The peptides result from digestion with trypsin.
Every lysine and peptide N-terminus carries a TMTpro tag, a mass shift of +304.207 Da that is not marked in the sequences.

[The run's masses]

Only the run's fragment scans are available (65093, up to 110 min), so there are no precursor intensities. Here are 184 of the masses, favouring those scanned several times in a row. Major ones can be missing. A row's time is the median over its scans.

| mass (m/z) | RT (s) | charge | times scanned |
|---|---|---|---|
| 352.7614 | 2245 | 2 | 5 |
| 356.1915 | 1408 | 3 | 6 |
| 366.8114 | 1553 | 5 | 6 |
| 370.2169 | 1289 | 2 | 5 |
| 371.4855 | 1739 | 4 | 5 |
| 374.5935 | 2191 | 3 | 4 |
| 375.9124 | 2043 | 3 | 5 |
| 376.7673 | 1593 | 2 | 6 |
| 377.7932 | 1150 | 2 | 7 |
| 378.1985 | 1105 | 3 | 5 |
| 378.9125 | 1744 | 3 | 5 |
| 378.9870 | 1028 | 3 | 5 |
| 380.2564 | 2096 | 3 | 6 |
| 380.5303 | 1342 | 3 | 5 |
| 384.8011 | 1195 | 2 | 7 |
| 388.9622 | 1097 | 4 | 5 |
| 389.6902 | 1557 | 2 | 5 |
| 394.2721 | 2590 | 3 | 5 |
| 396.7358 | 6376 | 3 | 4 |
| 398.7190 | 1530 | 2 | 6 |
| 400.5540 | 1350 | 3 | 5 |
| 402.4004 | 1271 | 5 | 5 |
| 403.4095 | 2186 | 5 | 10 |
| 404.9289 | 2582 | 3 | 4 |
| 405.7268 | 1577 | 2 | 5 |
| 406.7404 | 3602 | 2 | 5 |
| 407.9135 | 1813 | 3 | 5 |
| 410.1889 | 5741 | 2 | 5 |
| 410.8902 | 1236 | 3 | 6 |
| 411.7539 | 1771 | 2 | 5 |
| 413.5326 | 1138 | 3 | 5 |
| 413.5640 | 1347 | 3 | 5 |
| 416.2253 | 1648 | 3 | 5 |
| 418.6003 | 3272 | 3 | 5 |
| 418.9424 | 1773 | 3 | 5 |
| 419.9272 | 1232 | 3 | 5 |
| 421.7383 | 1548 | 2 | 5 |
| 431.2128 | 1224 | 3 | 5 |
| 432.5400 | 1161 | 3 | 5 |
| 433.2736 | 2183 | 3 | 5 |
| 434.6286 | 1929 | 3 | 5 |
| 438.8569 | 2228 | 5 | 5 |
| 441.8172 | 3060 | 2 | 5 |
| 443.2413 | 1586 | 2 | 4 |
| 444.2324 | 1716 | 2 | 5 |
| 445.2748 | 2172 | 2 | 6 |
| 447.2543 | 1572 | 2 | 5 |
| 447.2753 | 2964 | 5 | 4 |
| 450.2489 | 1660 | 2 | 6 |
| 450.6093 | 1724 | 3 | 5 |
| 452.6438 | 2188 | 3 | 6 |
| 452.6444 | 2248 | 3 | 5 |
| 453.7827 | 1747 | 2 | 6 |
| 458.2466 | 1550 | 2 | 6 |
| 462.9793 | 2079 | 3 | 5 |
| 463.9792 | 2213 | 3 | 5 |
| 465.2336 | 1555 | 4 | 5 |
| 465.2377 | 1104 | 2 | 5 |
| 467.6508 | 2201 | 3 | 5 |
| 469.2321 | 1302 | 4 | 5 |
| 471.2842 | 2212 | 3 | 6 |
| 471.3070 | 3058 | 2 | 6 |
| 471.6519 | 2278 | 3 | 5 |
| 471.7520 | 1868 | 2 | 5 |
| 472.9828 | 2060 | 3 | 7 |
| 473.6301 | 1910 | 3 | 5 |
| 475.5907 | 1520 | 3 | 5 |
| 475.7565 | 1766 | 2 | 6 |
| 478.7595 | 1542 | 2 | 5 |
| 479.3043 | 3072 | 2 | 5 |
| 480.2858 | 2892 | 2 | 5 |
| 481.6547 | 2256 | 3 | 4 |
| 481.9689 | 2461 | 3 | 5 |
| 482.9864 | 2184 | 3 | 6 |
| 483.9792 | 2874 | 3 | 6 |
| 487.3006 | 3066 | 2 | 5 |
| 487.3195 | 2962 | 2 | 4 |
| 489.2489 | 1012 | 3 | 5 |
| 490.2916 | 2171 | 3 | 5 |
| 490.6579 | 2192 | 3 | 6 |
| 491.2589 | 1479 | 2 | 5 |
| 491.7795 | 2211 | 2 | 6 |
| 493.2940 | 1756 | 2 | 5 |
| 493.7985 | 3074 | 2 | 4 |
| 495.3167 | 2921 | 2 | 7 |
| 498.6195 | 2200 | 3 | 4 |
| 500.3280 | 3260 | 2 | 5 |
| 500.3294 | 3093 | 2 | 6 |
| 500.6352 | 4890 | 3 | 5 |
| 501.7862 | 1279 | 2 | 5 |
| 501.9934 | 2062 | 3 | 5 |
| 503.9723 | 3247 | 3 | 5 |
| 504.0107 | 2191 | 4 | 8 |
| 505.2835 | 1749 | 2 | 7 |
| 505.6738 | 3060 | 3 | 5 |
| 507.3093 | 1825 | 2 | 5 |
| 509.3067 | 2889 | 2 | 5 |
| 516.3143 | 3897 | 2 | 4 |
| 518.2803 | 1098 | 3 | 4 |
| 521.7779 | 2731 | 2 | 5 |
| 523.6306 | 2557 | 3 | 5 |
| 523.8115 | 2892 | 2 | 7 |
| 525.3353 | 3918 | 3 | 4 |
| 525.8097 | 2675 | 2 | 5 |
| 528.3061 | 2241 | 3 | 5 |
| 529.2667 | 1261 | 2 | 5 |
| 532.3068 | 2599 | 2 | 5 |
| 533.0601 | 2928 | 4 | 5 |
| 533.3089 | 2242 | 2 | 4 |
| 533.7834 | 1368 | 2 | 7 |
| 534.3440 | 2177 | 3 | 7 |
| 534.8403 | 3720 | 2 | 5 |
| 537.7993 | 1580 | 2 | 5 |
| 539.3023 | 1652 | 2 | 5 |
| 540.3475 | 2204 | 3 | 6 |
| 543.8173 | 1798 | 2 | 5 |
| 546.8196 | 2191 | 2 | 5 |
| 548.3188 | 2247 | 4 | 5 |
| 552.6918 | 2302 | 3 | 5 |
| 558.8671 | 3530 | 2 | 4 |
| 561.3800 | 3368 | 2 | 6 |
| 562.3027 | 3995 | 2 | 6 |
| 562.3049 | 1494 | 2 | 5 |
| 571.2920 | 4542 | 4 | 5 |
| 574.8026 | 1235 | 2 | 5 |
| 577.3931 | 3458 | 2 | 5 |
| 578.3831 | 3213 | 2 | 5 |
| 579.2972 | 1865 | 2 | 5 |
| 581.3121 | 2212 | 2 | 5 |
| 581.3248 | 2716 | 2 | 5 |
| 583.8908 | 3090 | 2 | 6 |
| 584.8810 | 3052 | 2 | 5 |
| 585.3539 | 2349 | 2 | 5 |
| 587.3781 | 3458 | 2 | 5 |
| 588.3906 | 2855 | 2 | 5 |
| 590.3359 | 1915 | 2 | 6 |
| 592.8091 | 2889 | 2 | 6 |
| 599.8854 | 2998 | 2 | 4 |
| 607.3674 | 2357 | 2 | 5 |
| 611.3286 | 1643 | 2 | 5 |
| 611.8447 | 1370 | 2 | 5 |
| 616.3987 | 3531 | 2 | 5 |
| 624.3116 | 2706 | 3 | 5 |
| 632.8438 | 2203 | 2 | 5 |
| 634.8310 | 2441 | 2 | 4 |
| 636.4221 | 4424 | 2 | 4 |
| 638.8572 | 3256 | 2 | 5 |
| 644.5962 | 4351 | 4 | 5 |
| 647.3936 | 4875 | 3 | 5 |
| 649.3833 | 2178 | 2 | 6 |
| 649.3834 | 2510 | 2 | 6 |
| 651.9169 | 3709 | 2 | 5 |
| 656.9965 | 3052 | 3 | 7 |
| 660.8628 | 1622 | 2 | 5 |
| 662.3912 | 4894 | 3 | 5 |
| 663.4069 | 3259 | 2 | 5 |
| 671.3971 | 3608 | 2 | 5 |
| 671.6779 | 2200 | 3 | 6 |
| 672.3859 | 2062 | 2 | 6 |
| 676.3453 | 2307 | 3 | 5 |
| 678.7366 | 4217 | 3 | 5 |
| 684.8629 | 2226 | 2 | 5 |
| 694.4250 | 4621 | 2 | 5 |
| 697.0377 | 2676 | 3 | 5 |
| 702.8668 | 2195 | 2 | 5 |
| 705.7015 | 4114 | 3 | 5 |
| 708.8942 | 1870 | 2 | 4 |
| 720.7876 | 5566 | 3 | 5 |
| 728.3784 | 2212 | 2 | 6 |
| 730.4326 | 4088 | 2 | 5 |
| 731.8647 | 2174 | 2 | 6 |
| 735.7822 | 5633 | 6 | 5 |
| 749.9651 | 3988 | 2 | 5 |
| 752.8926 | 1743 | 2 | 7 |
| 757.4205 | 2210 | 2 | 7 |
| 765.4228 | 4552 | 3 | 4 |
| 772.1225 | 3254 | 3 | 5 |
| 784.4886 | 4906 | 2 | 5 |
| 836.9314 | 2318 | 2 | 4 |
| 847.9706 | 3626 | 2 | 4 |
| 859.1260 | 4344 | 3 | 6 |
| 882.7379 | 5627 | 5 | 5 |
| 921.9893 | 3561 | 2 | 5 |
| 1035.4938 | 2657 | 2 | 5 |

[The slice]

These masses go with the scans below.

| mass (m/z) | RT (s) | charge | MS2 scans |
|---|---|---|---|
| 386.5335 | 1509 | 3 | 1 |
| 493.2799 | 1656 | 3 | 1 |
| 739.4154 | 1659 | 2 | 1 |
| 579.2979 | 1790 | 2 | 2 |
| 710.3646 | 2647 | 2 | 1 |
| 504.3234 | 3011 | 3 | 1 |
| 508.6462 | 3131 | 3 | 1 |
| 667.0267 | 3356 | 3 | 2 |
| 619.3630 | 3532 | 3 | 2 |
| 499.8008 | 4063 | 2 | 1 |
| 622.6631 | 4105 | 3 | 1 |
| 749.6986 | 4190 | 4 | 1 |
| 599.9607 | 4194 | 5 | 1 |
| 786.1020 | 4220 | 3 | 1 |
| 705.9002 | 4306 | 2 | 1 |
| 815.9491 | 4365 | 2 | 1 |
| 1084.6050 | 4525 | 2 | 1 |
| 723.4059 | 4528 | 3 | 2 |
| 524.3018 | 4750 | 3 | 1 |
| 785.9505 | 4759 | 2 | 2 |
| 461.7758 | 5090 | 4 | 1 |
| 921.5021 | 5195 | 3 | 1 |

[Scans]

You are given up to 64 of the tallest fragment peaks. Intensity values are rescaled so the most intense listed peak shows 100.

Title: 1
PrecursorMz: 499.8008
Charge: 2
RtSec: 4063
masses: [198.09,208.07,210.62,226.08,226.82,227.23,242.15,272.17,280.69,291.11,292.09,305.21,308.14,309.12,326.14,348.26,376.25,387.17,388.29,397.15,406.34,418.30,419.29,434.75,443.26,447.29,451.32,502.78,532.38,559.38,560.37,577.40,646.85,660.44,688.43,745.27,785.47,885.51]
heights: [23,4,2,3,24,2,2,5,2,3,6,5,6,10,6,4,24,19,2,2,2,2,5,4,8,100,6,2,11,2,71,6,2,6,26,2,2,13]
Rank 1: not identified

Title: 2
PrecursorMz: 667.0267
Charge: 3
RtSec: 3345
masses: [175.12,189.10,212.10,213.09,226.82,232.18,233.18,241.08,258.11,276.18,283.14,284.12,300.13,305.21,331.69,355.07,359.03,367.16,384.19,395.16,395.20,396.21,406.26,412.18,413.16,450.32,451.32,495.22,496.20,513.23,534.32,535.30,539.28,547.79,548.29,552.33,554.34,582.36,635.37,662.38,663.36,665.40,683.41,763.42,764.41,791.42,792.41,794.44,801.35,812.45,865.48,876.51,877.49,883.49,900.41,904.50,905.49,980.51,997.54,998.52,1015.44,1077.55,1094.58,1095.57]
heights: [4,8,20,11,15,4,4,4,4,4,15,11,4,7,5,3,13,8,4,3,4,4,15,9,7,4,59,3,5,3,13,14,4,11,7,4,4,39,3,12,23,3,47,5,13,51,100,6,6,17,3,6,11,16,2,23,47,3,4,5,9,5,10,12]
Rank 1: TQQEIPN(deam)AETMK
Confidence in the match: 60%
Could also be: TQ(deam)QEIPNAETMK (confidence 15%); TQQ(deam)EIPNAETMK (confidence 10%); something else (confidence 15%)
Too few site-determining ions to place the modification firmly.
Fragment annotation (first sequence): 213.09 int PN(deam) | 258.11 int QE | 284.12 int PN(deam)A | 305.21 tag ion | 406.26 b1 | 413.16 int PN(deam)AE | 451.32 y1 | 534.32 b2 | 539.28 y7-H2O++ | 548.29 y7++ | 582.36 y2 | 662.38 b3 | 665.40 y3-H2O | 683.41 y3 | 791.42 b4 | 794.44 y4-H2O | 812.45 y4 | 865.48 y5-H2O | 876.51 a5 | 883.49 y5 | 904.50 b5 | 980.51 y6-H2O | 998.52 y6 | 1077.55 y7-H2O | 1095.57 y7

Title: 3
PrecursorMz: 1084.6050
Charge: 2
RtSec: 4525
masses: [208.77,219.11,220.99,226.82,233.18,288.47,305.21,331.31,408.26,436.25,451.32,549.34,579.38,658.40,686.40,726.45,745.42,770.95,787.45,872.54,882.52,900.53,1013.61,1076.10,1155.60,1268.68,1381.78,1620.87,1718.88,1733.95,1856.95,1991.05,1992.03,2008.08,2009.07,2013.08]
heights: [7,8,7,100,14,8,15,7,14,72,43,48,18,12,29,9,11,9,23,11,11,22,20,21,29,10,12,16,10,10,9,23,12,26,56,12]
Rank 1: MIHTLLGEENFQK
Confidence in the match: 99%
Could also be: -
Fragment annotation: 305.21 tag ion | 408.26 a1 | 436.25 b1 | 451.32 y1 | 549.34 b2 | 579.38 y2 | 658.40 a3 | 686.40 b3 | 726.45 y3 | 787.45 b4 | 882.52 b5-H2O | 900.53 b5 | 1013.61 b6 | 1155.60 y7 | 1268.68 y8

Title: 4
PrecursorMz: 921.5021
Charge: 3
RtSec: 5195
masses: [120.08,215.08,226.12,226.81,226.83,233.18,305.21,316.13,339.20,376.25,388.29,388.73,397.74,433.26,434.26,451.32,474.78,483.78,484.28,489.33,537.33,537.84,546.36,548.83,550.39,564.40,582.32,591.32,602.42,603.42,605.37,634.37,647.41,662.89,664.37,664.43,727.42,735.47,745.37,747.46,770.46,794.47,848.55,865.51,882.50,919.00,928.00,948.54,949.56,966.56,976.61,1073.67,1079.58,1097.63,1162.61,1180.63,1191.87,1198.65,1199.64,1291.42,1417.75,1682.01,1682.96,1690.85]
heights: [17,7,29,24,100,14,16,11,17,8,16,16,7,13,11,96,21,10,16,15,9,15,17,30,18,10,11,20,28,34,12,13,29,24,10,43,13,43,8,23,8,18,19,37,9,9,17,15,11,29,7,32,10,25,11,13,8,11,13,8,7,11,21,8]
Rank 1: QLTFATMTFAGDTPQLANVK
Confidence in the match: 99%
Could also be: -
Fragment annotation: 120.08 imm F | 305.21 tag ion | 339.20 int PQL | 451.32 y1 | 537.33 y7++ | 546.36 b2 | 550.39 y2 | 647.41 b3 | 664.43 y3 | 735.47 y4 | 794.47 b4 | 848.55 y5 | 865.51 b5 | 948.54 b6-H2O | 966.56 b6 | 976.61 y6 | 1073.67 y7 | 1079.58 b7-H2O | 1180.63 b8-H2O | 1198.65 b8 | 1199.64 b8 isotope

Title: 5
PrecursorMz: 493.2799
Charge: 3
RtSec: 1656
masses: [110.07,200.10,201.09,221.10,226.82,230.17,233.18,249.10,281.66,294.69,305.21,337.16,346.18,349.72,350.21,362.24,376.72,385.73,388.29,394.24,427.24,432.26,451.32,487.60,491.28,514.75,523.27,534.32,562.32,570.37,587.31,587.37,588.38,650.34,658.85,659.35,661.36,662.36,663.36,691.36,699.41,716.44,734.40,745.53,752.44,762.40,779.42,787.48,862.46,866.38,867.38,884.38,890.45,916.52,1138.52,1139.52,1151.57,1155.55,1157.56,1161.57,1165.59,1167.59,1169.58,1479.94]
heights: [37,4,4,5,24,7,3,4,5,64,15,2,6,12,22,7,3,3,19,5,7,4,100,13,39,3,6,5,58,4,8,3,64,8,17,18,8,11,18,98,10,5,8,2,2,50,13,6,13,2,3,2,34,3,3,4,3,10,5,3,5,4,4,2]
Rank 1: GEAEAQHK
Confidence in the match: 99%
Could also be: -
Fragment annotation: 110.07 imm H | 200.10 int AQ | 201.09 int EA | 294.69 y2++ | 305.21 tag ion | 337.16 int AQH | 350.21 y3-NH3++ | 362.24 b1 | 385.73 y4-NH3++ | 394.24 y4++ | 451.32 y1 | 487.60 parent-NH3+++ | 491.28 b2 | 534.32 a3 | 562.32 b3 | 570.37 y2-H2O | 588.38 y2 | 663.36 a4 | 691.36 b4 | 699.41 y3-NH3 | 716.44 y3 | 734.40 a5 | 762.40 b5 | 787.48 y4 | 862.46 a6 | 890.45 b6 | 916.52 y5

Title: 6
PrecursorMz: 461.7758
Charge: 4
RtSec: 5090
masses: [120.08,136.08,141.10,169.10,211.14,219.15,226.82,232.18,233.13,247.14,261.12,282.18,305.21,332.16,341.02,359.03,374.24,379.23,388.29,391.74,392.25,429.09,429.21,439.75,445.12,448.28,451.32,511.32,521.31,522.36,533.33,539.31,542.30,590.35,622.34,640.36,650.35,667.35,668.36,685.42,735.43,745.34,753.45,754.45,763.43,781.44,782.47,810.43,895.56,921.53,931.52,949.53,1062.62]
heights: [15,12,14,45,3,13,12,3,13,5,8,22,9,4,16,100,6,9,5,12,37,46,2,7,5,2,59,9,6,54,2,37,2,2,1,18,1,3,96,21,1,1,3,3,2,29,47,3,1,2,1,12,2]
Rank 1: SFELPALPYAK
Confidence in the match: 99%
Could also be: -
Fragment annotation: 120.08 imm F | 136.08 imm Y | 141.10 int PA-CO | 169.10 int PA | 211.14 int LP | 233.13 int PY-CO | 261.12 int PY | 282.18 int LPA | 305.21 tag ion | 332.16 int PYA | 379.23 int PALP | 391.74 y4++ | 392.25 b1 | 448.28 y5++ | 451.32 y1 | 511.32 a2 | 521.31 b2-H2O | 522.36 y2 | 539.31 b2 | 542.30 int PALPY | 640.36 a3 | 650.35 b3-H2O | 668.36 b3 | 685.42 y3 | 753.45 a4 | 763.43 b4-H2O | 781.44 b4 | 782.47 y4 | 895.56 y5 | 921.53 a6 | 931.52 b6-H2O | 949.53 b6 | 1062.62 b7

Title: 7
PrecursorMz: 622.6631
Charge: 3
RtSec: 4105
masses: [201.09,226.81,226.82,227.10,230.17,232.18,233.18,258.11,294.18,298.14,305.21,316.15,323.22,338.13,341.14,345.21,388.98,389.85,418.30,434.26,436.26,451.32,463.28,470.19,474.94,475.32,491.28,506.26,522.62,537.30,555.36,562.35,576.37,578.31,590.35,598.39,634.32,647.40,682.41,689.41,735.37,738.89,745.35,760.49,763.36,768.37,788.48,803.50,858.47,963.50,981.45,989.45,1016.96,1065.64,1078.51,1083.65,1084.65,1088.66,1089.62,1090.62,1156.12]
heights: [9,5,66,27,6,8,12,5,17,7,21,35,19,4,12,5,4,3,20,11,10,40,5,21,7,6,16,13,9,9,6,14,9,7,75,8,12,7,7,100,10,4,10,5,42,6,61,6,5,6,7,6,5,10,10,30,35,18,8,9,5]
Rank 1: EGVVVPPVPDQEPEA
Confidence in the match: 98%
Could also be: -
Fragment annotation: 201.09 y2-H2O | 294.18 int VPP | 298.14 y3-H2O | 305.21 tag ion | 316.15 y3 | 341.14 int PDQ | 434.26 b1 | 463.28 a2 | 470.19 int PDQE | 491.28 b2 | 506.26 int PPVPD | 562.35 a3 | 590.35 b3 | 634.32 int PPVPDQ | 689.41 b4 | 760.49 a5 | 788.48 b5 | 981.45 y9 | 1078.51 y10

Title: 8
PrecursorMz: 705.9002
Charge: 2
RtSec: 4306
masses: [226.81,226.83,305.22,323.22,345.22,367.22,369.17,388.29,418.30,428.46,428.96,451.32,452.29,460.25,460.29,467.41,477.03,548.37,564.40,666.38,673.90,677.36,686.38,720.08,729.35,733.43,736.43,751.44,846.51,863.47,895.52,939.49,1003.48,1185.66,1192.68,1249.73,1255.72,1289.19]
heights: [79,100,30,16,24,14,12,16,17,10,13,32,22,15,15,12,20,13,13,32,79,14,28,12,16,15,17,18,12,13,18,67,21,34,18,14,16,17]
Rank 1: no reliable match

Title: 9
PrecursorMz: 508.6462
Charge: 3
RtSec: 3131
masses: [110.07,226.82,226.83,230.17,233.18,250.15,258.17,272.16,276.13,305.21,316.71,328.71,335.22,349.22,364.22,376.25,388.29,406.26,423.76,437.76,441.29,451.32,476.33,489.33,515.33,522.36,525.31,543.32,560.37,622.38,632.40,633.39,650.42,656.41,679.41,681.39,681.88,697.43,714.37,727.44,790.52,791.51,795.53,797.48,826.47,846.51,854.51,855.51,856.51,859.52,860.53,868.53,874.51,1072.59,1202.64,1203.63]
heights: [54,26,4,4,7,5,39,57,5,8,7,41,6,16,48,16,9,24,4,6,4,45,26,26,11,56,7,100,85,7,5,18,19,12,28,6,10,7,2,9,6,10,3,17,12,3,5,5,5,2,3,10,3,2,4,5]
Rank 1: THLAFQAK
Confidence in the match: 99%
Could also be: -
Fragment annotation: 110.07 imm H | 272.16 b2++ | 276.13 int FQ | 305.21 tag ion | 328.71 b3++ | 364.22 b4++ | 406.26 b1 | 437.76 b5++ | 451.32 y1 | 515.33 a2 | 522.36 y2 | 525.31 b2-H2O | 543.32 b2 | 633.39 y3-NH3 | 650.42 y3 | 656.41 b3 | 727.44 b4 | 797.48 y4 | 846.51 a5 | 856.51 b5-H2O | 868.53 y5 | 874.51 b5
Probably co-isolated: ALAHFGGNK/3 at m/z 508.30, with 489.33 b2 | 560.37 b3 | 622.38 y3 | 679.41 y4 | 697.43 b4 | 826.47 y5

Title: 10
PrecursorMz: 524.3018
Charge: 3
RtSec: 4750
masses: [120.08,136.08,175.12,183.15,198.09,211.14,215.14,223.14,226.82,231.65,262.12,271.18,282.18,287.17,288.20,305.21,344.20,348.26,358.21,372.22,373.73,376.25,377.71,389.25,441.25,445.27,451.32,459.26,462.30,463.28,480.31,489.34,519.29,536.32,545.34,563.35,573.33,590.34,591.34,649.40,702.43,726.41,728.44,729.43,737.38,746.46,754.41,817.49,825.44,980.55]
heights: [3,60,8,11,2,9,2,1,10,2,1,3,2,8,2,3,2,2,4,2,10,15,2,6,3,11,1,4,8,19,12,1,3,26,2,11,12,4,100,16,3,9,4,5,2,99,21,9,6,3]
Rank 1: ASQYAPLFTLR
Confidence in the match: 99%
Could also be: -
Fragment annotation: 120.08 imm F | 136.08 imm Y | 175.12 y1 | 183.15 int PL-CO | 211.14 int PL | 215.14 int TL | 271.18 y2-NH3 | 282.18 int APL | 288.20 y2 | 305.21 tag ion | 348.26 a1 | 358.21 int PLF | 372.22 y3-NH3 | 373.73 y6++ | 376.25 b1 | 389.25 y3 | 445.27 b2-H2O | 459.26 int PLFT | 463.28 b2 | 519.29 y4-NH3 | 536.32 y4 | 563.35 a3 | 573.33 b3-H2O | 591.34 b3 | 649.40 y5 | 726.41 a4 | 728.44 y6-H2O | 729.43 y6-NH3 | 737.38 b4-NH3 | 746.46 y6 | 754.41 b4 | 817.49 y7 | 825.44 b5 | 980.55 y8

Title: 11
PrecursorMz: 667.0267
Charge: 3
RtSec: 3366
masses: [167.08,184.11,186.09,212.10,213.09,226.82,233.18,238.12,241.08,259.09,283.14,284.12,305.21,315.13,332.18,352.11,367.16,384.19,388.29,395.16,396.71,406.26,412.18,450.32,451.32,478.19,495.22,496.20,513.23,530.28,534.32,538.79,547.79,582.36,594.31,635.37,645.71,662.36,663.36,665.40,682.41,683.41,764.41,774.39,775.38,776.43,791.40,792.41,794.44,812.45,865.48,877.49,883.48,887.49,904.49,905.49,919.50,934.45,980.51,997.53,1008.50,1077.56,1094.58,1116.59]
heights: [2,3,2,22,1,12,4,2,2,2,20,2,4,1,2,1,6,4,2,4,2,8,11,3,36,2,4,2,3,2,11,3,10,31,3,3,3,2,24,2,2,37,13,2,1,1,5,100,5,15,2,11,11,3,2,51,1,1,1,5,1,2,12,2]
Rank 1: TQQ(deam)EIPNAETMK
Confidence in the match: 95%
Could also be: -
Fragment annotation: 184.11 int PN-CO | 186.09 int NA | 212.10 int PN | 241.08 int Q(deam)E-H2O | 259.09 int Q(deam)E | 283.14 int PNA | 305.21 tag ion | 315.13 int NAE | 406.26 b1 | 412.18 int PNAE | 451.32 y1 | 513.23 int PNAET | 534.32 b2 | 538.79 y7-H2O++ | 547.79 y7++ | 582.36 y2 | 635.37 a3 | 663.36 b3 | 665.40 y3-H2O | 683.41 y3 | 764.41 a4 | 774.39 b4-H2O | 775.38 b4-NH3 | 792.41 b4 | 794.44 y4-H2O | 812.45 y4 | 865.48 y5-H2O | 877.49 a5 | 883.48 y5 | 887.49 b5-H2O | 905.49 b5 | 980.51 y6-NH3 | 997.53 y6 | 1077.56 y7-NH3 | 1094.58 y7 | 1116.59 b7

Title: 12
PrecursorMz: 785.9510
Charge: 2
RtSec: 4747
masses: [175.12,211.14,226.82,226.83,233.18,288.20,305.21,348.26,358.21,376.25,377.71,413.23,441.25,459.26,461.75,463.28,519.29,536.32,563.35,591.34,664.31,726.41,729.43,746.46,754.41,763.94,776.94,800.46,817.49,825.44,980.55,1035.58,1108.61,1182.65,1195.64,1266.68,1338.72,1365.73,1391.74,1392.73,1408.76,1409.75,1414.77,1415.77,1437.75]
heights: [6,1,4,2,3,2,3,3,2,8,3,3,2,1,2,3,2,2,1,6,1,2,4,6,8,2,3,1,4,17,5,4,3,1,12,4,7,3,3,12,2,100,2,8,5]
The same neutral mass as scan 10, in a different charge state and at about the same time. Recurring here: that scan's b4, b5, y1, y2, y4, y6, y7 and y8.
Rank 1: ASQYAPLFTLR
Confidence in the match: 99%
Could also be: -
Fragment annotation: 175.12 y1 | 288.20 y2 | 305.21 tag ion | 348.26 a1 | 358.21 int PLF | 376.25 b1 | 459.26 int PLFT | 463.28 b2 | 519.29 y4-NH3 | 536.32 y4 | 563.35 a3 | 591.34 b3 | 726.41 a4 | 729.43 y6-NH3 | 746.46 y6 | 754.41 b4 | 776.94 parent-H2O++ | 800.46 y7-NH3 | 817.49 y7 | 825.44 b5 | 980.55 y8 | 1035.58 b7 | 1108.61 y9 | 1182.65 b8 | 1195.64 y10

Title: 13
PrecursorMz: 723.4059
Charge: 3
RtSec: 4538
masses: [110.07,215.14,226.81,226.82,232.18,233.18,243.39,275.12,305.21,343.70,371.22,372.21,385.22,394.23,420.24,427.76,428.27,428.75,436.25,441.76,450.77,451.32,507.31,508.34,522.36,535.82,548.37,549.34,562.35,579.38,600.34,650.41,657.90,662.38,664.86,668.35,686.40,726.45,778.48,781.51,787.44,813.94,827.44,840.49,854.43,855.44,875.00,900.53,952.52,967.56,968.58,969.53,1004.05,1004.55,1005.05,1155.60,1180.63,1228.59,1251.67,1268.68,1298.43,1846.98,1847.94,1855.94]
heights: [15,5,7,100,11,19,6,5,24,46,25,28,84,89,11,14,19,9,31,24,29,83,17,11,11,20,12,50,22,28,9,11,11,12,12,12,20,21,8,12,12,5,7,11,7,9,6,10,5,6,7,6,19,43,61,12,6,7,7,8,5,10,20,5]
Same neutral mass as scan 3, at another charge and at about the same time. The peaks in common include that scan's b3, b4, b5, y1, y2, y3, y7 and y8.
Rank 1: MIHTLLGEENFQK
Confidence in the match: 99%
Could also be: -
Fragment annotation: 110.07 imm H | 215.14 int TL | 305.21 tag ion | 343.70 b3++ | 385.22 b4-H2O++ | 394.23 b4++ | 436.25 b1 | 441.76 b5-H2O++ | 450.77 b5++ | 451.32 y1 | 507.31 b6++ | 535.82 b7++ | 549.34 b2 | 562.35 y2-NH3 | 579.38 y2 | 600.34 b8++ | 664.86 b9++ | 686.40 b3 | 726.45 y3 | 787.44 b4 | 840.49 y4 | 900.53 b5 | 969.53 y5 | 1155.60 y7 | 1268.68 y8

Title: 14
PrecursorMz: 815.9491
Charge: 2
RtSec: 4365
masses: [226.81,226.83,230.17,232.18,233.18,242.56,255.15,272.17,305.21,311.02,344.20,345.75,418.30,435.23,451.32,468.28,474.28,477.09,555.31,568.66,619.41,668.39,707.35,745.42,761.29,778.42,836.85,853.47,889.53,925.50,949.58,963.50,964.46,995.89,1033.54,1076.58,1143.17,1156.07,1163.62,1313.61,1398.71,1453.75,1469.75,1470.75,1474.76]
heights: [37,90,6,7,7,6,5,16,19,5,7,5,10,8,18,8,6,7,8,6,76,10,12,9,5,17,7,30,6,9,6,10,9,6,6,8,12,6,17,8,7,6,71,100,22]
Rank 1: YSIGQPFVYPR
Confidence in the match: 99%
Could also be: -
Fragment annotation: 255.15 y2-NH3 | 272.17 y2 | 305.21 tag ion | 435.23 y3 | 468.28 b1 | 555.31 b2 | 668.39 b3 | 778.42 y6 | 853.47 b5 | 963.50 y8 | 1076.58 y9 | 1163.62 y10

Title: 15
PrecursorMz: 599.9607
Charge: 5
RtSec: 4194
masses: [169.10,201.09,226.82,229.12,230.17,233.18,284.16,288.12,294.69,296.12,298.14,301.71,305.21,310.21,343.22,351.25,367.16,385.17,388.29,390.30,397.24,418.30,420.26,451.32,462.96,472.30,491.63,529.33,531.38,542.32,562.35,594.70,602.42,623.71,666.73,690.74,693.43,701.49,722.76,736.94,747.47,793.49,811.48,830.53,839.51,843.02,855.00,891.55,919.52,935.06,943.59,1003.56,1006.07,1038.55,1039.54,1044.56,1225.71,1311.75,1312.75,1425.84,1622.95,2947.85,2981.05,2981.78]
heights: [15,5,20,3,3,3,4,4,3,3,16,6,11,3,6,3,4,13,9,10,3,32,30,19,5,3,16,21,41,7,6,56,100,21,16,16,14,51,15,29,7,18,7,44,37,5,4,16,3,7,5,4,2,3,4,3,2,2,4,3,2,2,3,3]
Rank 1: IIAVEPAESPVLSGGKPGPHK
Confidence in the match: 99%
Could also be: -
Fragment annotation: 169.10 int PA | 201.09 int AE | 229.12 int VE | 284.16 int SPV | 288.12 int AES | 294.69 y2++ | 298.14 int EPA | 305.21 tag ion | 310.21 int PVL | 343.22 y3++ | 385.17 int PAES | 390.30 a1 | 397.24 int SPVL | 418.30 b1 | 420.26 y5++ | 451.32 y1 | 491.63 y9+++ | 529.33 y10+++ | 531.38 b2 | 562.35 y11+++ | 594.70 y12+++ | 602.42 b3 | 623.71 y13+++ | 666.73 y14+++ | 693.43 y8++ | 701.49 b4 | 722.76 y16+++ | 736.94 y9++ | 793.49 y10++ | 830.53 b5 | 839.51 y5 | 843.02 y11++ | 891.55 y12++ | 935.06 y13++ | 1311.75 b10

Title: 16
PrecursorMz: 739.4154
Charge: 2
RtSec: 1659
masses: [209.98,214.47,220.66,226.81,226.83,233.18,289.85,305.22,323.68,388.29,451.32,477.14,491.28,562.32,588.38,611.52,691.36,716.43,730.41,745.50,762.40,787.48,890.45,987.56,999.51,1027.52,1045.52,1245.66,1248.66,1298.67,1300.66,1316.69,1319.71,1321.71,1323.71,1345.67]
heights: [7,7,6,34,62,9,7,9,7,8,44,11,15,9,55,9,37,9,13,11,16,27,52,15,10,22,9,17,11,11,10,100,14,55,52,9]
The same neutral mass as scan 5, in a different charge state and at about the same time. Shared peaks include that scan's b3, b4, b5, b6, y1, y2, y3 and y4.
Rank 1: GEAEAQHK
Confidence in the match: 99%
Could also be: -
Fragment annotation: 305.22 tag ion | 451.32 y1 | 491.28 b2 | 562.32 b3 | 588.38 y2 | 691.36 b4 | 716.43 y3 | 730.41 parent-H2O++ | 762.40 b5 | 787.48 y4 | 890.45 b6 | 987.56 y6 | 1027.52 b7

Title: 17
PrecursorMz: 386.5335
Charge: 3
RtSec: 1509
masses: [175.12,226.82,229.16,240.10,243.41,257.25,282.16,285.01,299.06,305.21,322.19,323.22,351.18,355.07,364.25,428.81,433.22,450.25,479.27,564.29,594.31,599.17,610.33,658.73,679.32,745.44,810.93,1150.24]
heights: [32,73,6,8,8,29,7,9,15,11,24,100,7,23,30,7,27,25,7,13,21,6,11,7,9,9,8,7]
Rank 1: SSDNQFR
Confidence in the match: 99%
Could also be: -
Fragment annotation: 175.12 y1 | 305.21 tag ion | 322.19 y2 | 364.25 a1 | 433.22 y3-NH3 | 450.25 y3 | 479.27 b2 | 564.29 y4 | 594.31 b3 | 679.32 y5

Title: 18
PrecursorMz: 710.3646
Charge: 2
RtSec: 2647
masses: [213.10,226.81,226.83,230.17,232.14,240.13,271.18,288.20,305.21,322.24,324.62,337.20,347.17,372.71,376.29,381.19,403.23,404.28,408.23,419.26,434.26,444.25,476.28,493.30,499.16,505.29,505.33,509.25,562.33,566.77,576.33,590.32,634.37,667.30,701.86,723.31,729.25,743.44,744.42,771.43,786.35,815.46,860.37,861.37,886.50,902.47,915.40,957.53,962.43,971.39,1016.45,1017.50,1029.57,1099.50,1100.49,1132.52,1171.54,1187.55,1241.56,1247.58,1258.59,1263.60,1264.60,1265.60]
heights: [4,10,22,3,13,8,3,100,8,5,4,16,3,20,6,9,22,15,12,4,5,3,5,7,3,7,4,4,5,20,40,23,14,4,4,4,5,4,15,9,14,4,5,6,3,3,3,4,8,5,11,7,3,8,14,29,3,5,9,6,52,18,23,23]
Rank 1: VTEHMDDIR
Confidence in the match: 99%
Could also be: -
Fragment annotation: 271.18 y2-NH3 | 288.20 y2 | 305.21 tag ion | 376.29 a1 | 403.23 y3 | 404.28 b1 | 499.16 int HMDD | 505.33 b2 | 509.25 b6++ | 566.77 b7++ | 634.37 b3 | 701.86 parent-NH3++ | 743.44 a4 | 771.43 b4 | 786.35 y6 | 902.47 b5 | 915.40 y7 | 1016.45 y8 | 1017.50 b6 | 1132.52 b7

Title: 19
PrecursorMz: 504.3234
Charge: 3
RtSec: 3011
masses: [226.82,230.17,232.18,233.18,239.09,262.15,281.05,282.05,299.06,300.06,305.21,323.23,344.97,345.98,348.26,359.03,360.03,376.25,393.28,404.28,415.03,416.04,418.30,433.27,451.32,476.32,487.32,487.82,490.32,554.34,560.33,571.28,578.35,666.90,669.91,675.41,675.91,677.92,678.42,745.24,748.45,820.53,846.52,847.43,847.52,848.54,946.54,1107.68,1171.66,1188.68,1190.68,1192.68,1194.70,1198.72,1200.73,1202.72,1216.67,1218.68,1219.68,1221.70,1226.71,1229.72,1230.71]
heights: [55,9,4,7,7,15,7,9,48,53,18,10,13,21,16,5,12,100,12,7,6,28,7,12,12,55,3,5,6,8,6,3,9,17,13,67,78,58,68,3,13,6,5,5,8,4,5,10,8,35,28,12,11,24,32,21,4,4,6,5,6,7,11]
Rank 1: VSSLGVGKR
Confidence in the match: 60%
Could also be: something else (confidence 40%)
Fragment annotation: 305.21 tag ion | 404.28 b1 | 554.34 y8++ | 560.33 b3-H2O | 578.35 b3 | 748.45 b5 | 820.53 y5 | 847.52 b6 | 1107.68 y8

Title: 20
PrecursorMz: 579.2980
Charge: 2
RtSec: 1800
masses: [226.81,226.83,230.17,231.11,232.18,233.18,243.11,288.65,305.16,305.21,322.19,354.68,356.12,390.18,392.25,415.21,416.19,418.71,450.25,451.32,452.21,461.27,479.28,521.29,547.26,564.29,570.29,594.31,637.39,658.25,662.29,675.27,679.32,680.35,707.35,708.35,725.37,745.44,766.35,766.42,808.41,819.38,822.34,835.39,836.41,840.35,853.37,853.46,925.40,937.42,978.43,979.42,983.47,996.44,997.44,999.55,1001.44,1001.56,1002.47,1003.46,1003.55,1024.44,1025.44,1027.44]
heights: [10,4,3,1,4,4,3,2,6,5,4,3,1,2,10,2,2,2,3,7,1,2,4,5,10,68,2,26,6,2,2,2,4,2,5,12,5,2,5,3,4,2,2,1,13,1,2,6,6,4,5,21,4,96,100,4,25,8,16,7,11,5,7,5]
Same neutral mass as scan 17, at another charge, but 5 min later. The peaks in common include that scan's b2, b3, y2, y3, y4 and y5.
Rank 1: SSDNQFR
Confidence in the match: 99%
Could also be: -
Fragment annotation: 305.16 y2-NH3 | 305.21 tag ion | 322.19 y2 | 390.18 int NQF | 392.25 b1 | 450.25 y3 | 461.27 b2-H2O | 479.28 b2 | 547.26 y4-NH3 | 564.29 y4 | 570.29 parent-H2O++ | 594.31 b3 | 662.29 y5-NH3 | 679.32 y5 | 680.35 a4 | 708.35 b4 | 766.35 y6 | 808.41 a5 | 819.38 b5-NH3 | 836.41 b5 | 983.47 b6

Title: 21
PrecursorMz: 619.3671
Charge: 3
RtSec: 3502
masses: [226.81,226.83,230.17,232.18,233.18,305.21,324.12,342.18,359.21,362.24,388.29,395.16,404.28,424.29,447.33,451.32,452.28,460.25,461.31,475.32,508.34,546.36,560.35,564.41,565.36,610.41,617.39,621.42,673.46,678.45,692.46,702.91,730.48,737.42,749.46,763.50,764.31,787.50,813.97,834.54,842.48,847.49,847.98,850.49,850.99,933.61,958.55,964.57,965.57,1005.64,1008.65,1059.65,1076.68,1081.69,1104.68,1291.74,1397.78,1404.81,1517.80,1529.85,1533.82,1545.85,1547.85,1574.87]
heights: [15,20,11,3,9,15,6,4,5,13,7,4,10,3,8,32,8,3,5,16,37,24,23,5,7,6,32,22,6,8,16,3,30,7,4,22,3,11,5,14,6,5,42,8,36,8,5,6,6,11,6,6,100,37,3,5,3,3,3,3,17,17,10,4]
Rank 1: FIGDGGKITPSR
Confidence in the match: 90%
Could also be: -
Fragment annotation: 305.21 tag ion | 342.18 y3-NH3 | 359.21 y3 | 424.29 a1 | 452.28 b1 | 460.25 y4 | 560.35 y8++ | 565.36 b2 | 702.91 y11++ | 737.42 b4 | 749.46 b9++ | 1005.64 y6 | 1291.74 y10 | 1404.81 y11

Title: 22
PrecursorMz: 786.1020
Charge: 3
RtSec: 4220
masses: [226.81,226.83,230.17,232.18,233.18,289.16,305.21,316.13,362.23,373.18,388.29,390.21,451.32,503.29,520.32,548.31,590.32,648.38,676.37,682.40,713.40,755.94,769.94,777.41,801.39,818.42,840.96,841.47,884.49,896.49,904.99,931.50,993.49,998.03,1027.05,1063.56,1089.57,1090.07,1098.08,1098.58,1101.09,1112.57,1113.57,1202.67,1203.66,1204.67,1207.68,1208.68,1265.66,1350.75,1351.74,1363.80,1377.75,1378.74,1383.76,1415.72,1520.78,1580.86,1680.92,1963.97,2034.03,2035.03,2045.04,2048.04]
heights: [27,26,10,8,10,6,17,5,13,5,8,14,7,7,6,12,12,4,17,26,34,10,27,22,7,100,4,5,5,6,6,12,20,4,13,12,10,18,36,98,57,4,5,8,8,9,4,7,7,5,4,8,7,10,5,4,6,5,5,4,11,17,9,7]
Rank 1: GWQTTDKIPMSITGGR
Confidence in the match: 99%
Could also be: -
Fragment annotation: 289.16 y3 | 305.21 tag ion | 316.13 int PMS | 362.23 b1 | 373.18 y4-NH3 | 390.21 y4 | 503.29 y5 | 520.32 a2 | 548.31 b2 | 590.32 y6 | 648.38 a3 | 676.37 b3 | 682.40 y10++ | 713.40 b7++ | 769.94 b8++ | 777.41 b4 | 801.39 y8-NH3 | 818.42 y8 | 840.96 y13++ | 841.47 y13++ isotope | 904.99 y14++ | 931.50 y9 | 993.49 b6 | 998.03 y15++ | 1363.80 y10 | 1680.92 y13

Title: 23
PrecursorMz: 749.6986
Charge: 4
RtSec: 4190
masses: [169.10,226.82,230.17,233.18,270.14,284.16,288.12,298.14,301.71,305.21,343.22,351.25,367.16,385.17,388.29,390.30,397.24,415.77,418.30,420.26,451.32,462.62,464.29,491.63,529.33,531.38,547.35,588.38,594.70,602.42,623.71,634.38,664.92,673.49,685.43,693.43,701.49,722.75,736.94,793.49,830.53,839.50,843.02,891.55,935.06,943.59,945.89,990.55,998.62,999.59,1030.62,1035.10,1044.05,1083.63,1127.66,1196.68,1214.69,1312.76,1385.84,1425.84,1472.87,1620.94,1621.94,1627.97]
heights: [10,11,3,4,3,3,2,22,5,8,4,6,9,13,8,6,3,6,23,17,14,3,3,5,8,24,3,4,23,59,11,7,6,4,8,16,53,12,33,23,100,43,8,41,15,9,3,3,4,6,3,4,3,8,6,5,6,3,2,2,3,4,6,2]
The same neutral mass as scan 15, in a different charge state and at about the same time. Shared peaks include that scan's y10++, y10+++, y11++, y12++, y12+++, y13++, y13+++ and y16+++.
Rank 1: IIAVEPAESPVLSGGKPGPHK
Confidence in the match: 99%
Could also be: -
Fragment annotation: 169.10 int PA | 284.16 int SPV | 288.12 int AES | 298.14 int EPA | 305.21 tag ion | 343.22 y3++ | 385.17 int PAES | 390.30 a1 | 397.24 int SPVL | 418.30 b1 | 420.26 y5++ | 451.32 y1 | 462.62 y8+++ | 491.63 y9+++ | 529.33 y10+++ | 531.38 b2 | 547.35 int GGK | 588.38 y2 | 594.70 y12+++ | 602.42 b3 | 623.71 y13+++ | 634.38 int SGGK | 664.92 y7++ | 673.49 a4 | 685.43 y3 | 693.43 y8++ | 701.49 b4 | 722.75 y16+++ | 736.94 y9++ | 793.49 y10++ | 830.53 b5 | 839.50 y5 | 843.02 y11++ | 891.55 y12++ | 935.06 y13++ | 998.62 b7 | 999.59 y14++ | 1035.10 y15++ | 1083.63 y16++ | 1127.66 b8 | 1196.68 b9-H2O | 1214.69 b9 | 1385.84 y8

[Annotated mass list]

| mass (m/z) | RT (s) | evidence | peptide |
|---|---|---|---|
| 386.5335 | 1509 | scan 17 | SSDNQFR |
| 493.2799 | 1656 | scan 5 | GEAEAQHK |
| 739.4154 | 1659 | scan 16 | GEAEAQHK |
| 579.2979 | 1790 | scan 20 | SSDNQFR |
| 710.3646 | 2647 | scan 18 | VTEHMDDIR |
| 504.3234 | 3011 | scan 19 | VSSLGVGKR (uncertain) |
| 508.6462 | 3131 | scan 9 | THLAFQAK |
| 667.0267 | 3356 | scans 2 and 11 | TQQ(deam)EIPNAETMK |
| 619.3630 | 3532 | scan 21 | FIGDGGKITPSR |
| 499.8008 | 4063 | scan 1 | unknown |
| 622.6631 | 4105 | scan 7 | EGVVVPPVPDQEPEA |
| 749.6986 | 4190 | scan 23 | IIAVEPAESPVLSGGKPGPHK |
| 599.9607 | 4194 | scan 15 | IIAVEPAESPVLSGGKPGPHK |
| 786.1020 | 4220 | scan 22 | GWQTTDKIPMSITGGR |
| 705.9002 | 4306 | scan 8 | unknown |
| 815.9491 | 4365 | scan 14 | YSIGQPFVYPR |
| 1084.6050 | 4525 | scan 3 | MIHTLLGEENFQK |
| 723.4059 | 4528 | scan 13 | MIHTLLGEENFQK |
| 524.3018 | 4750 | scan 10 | ASQYAPLFTLR |
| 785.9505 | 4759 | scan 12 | ASQYAPLFTLR |
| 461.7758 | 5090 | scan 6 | SFELPALPYAK |
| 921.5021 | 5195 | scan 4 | QLTFATMTFAGDTPQLANVK |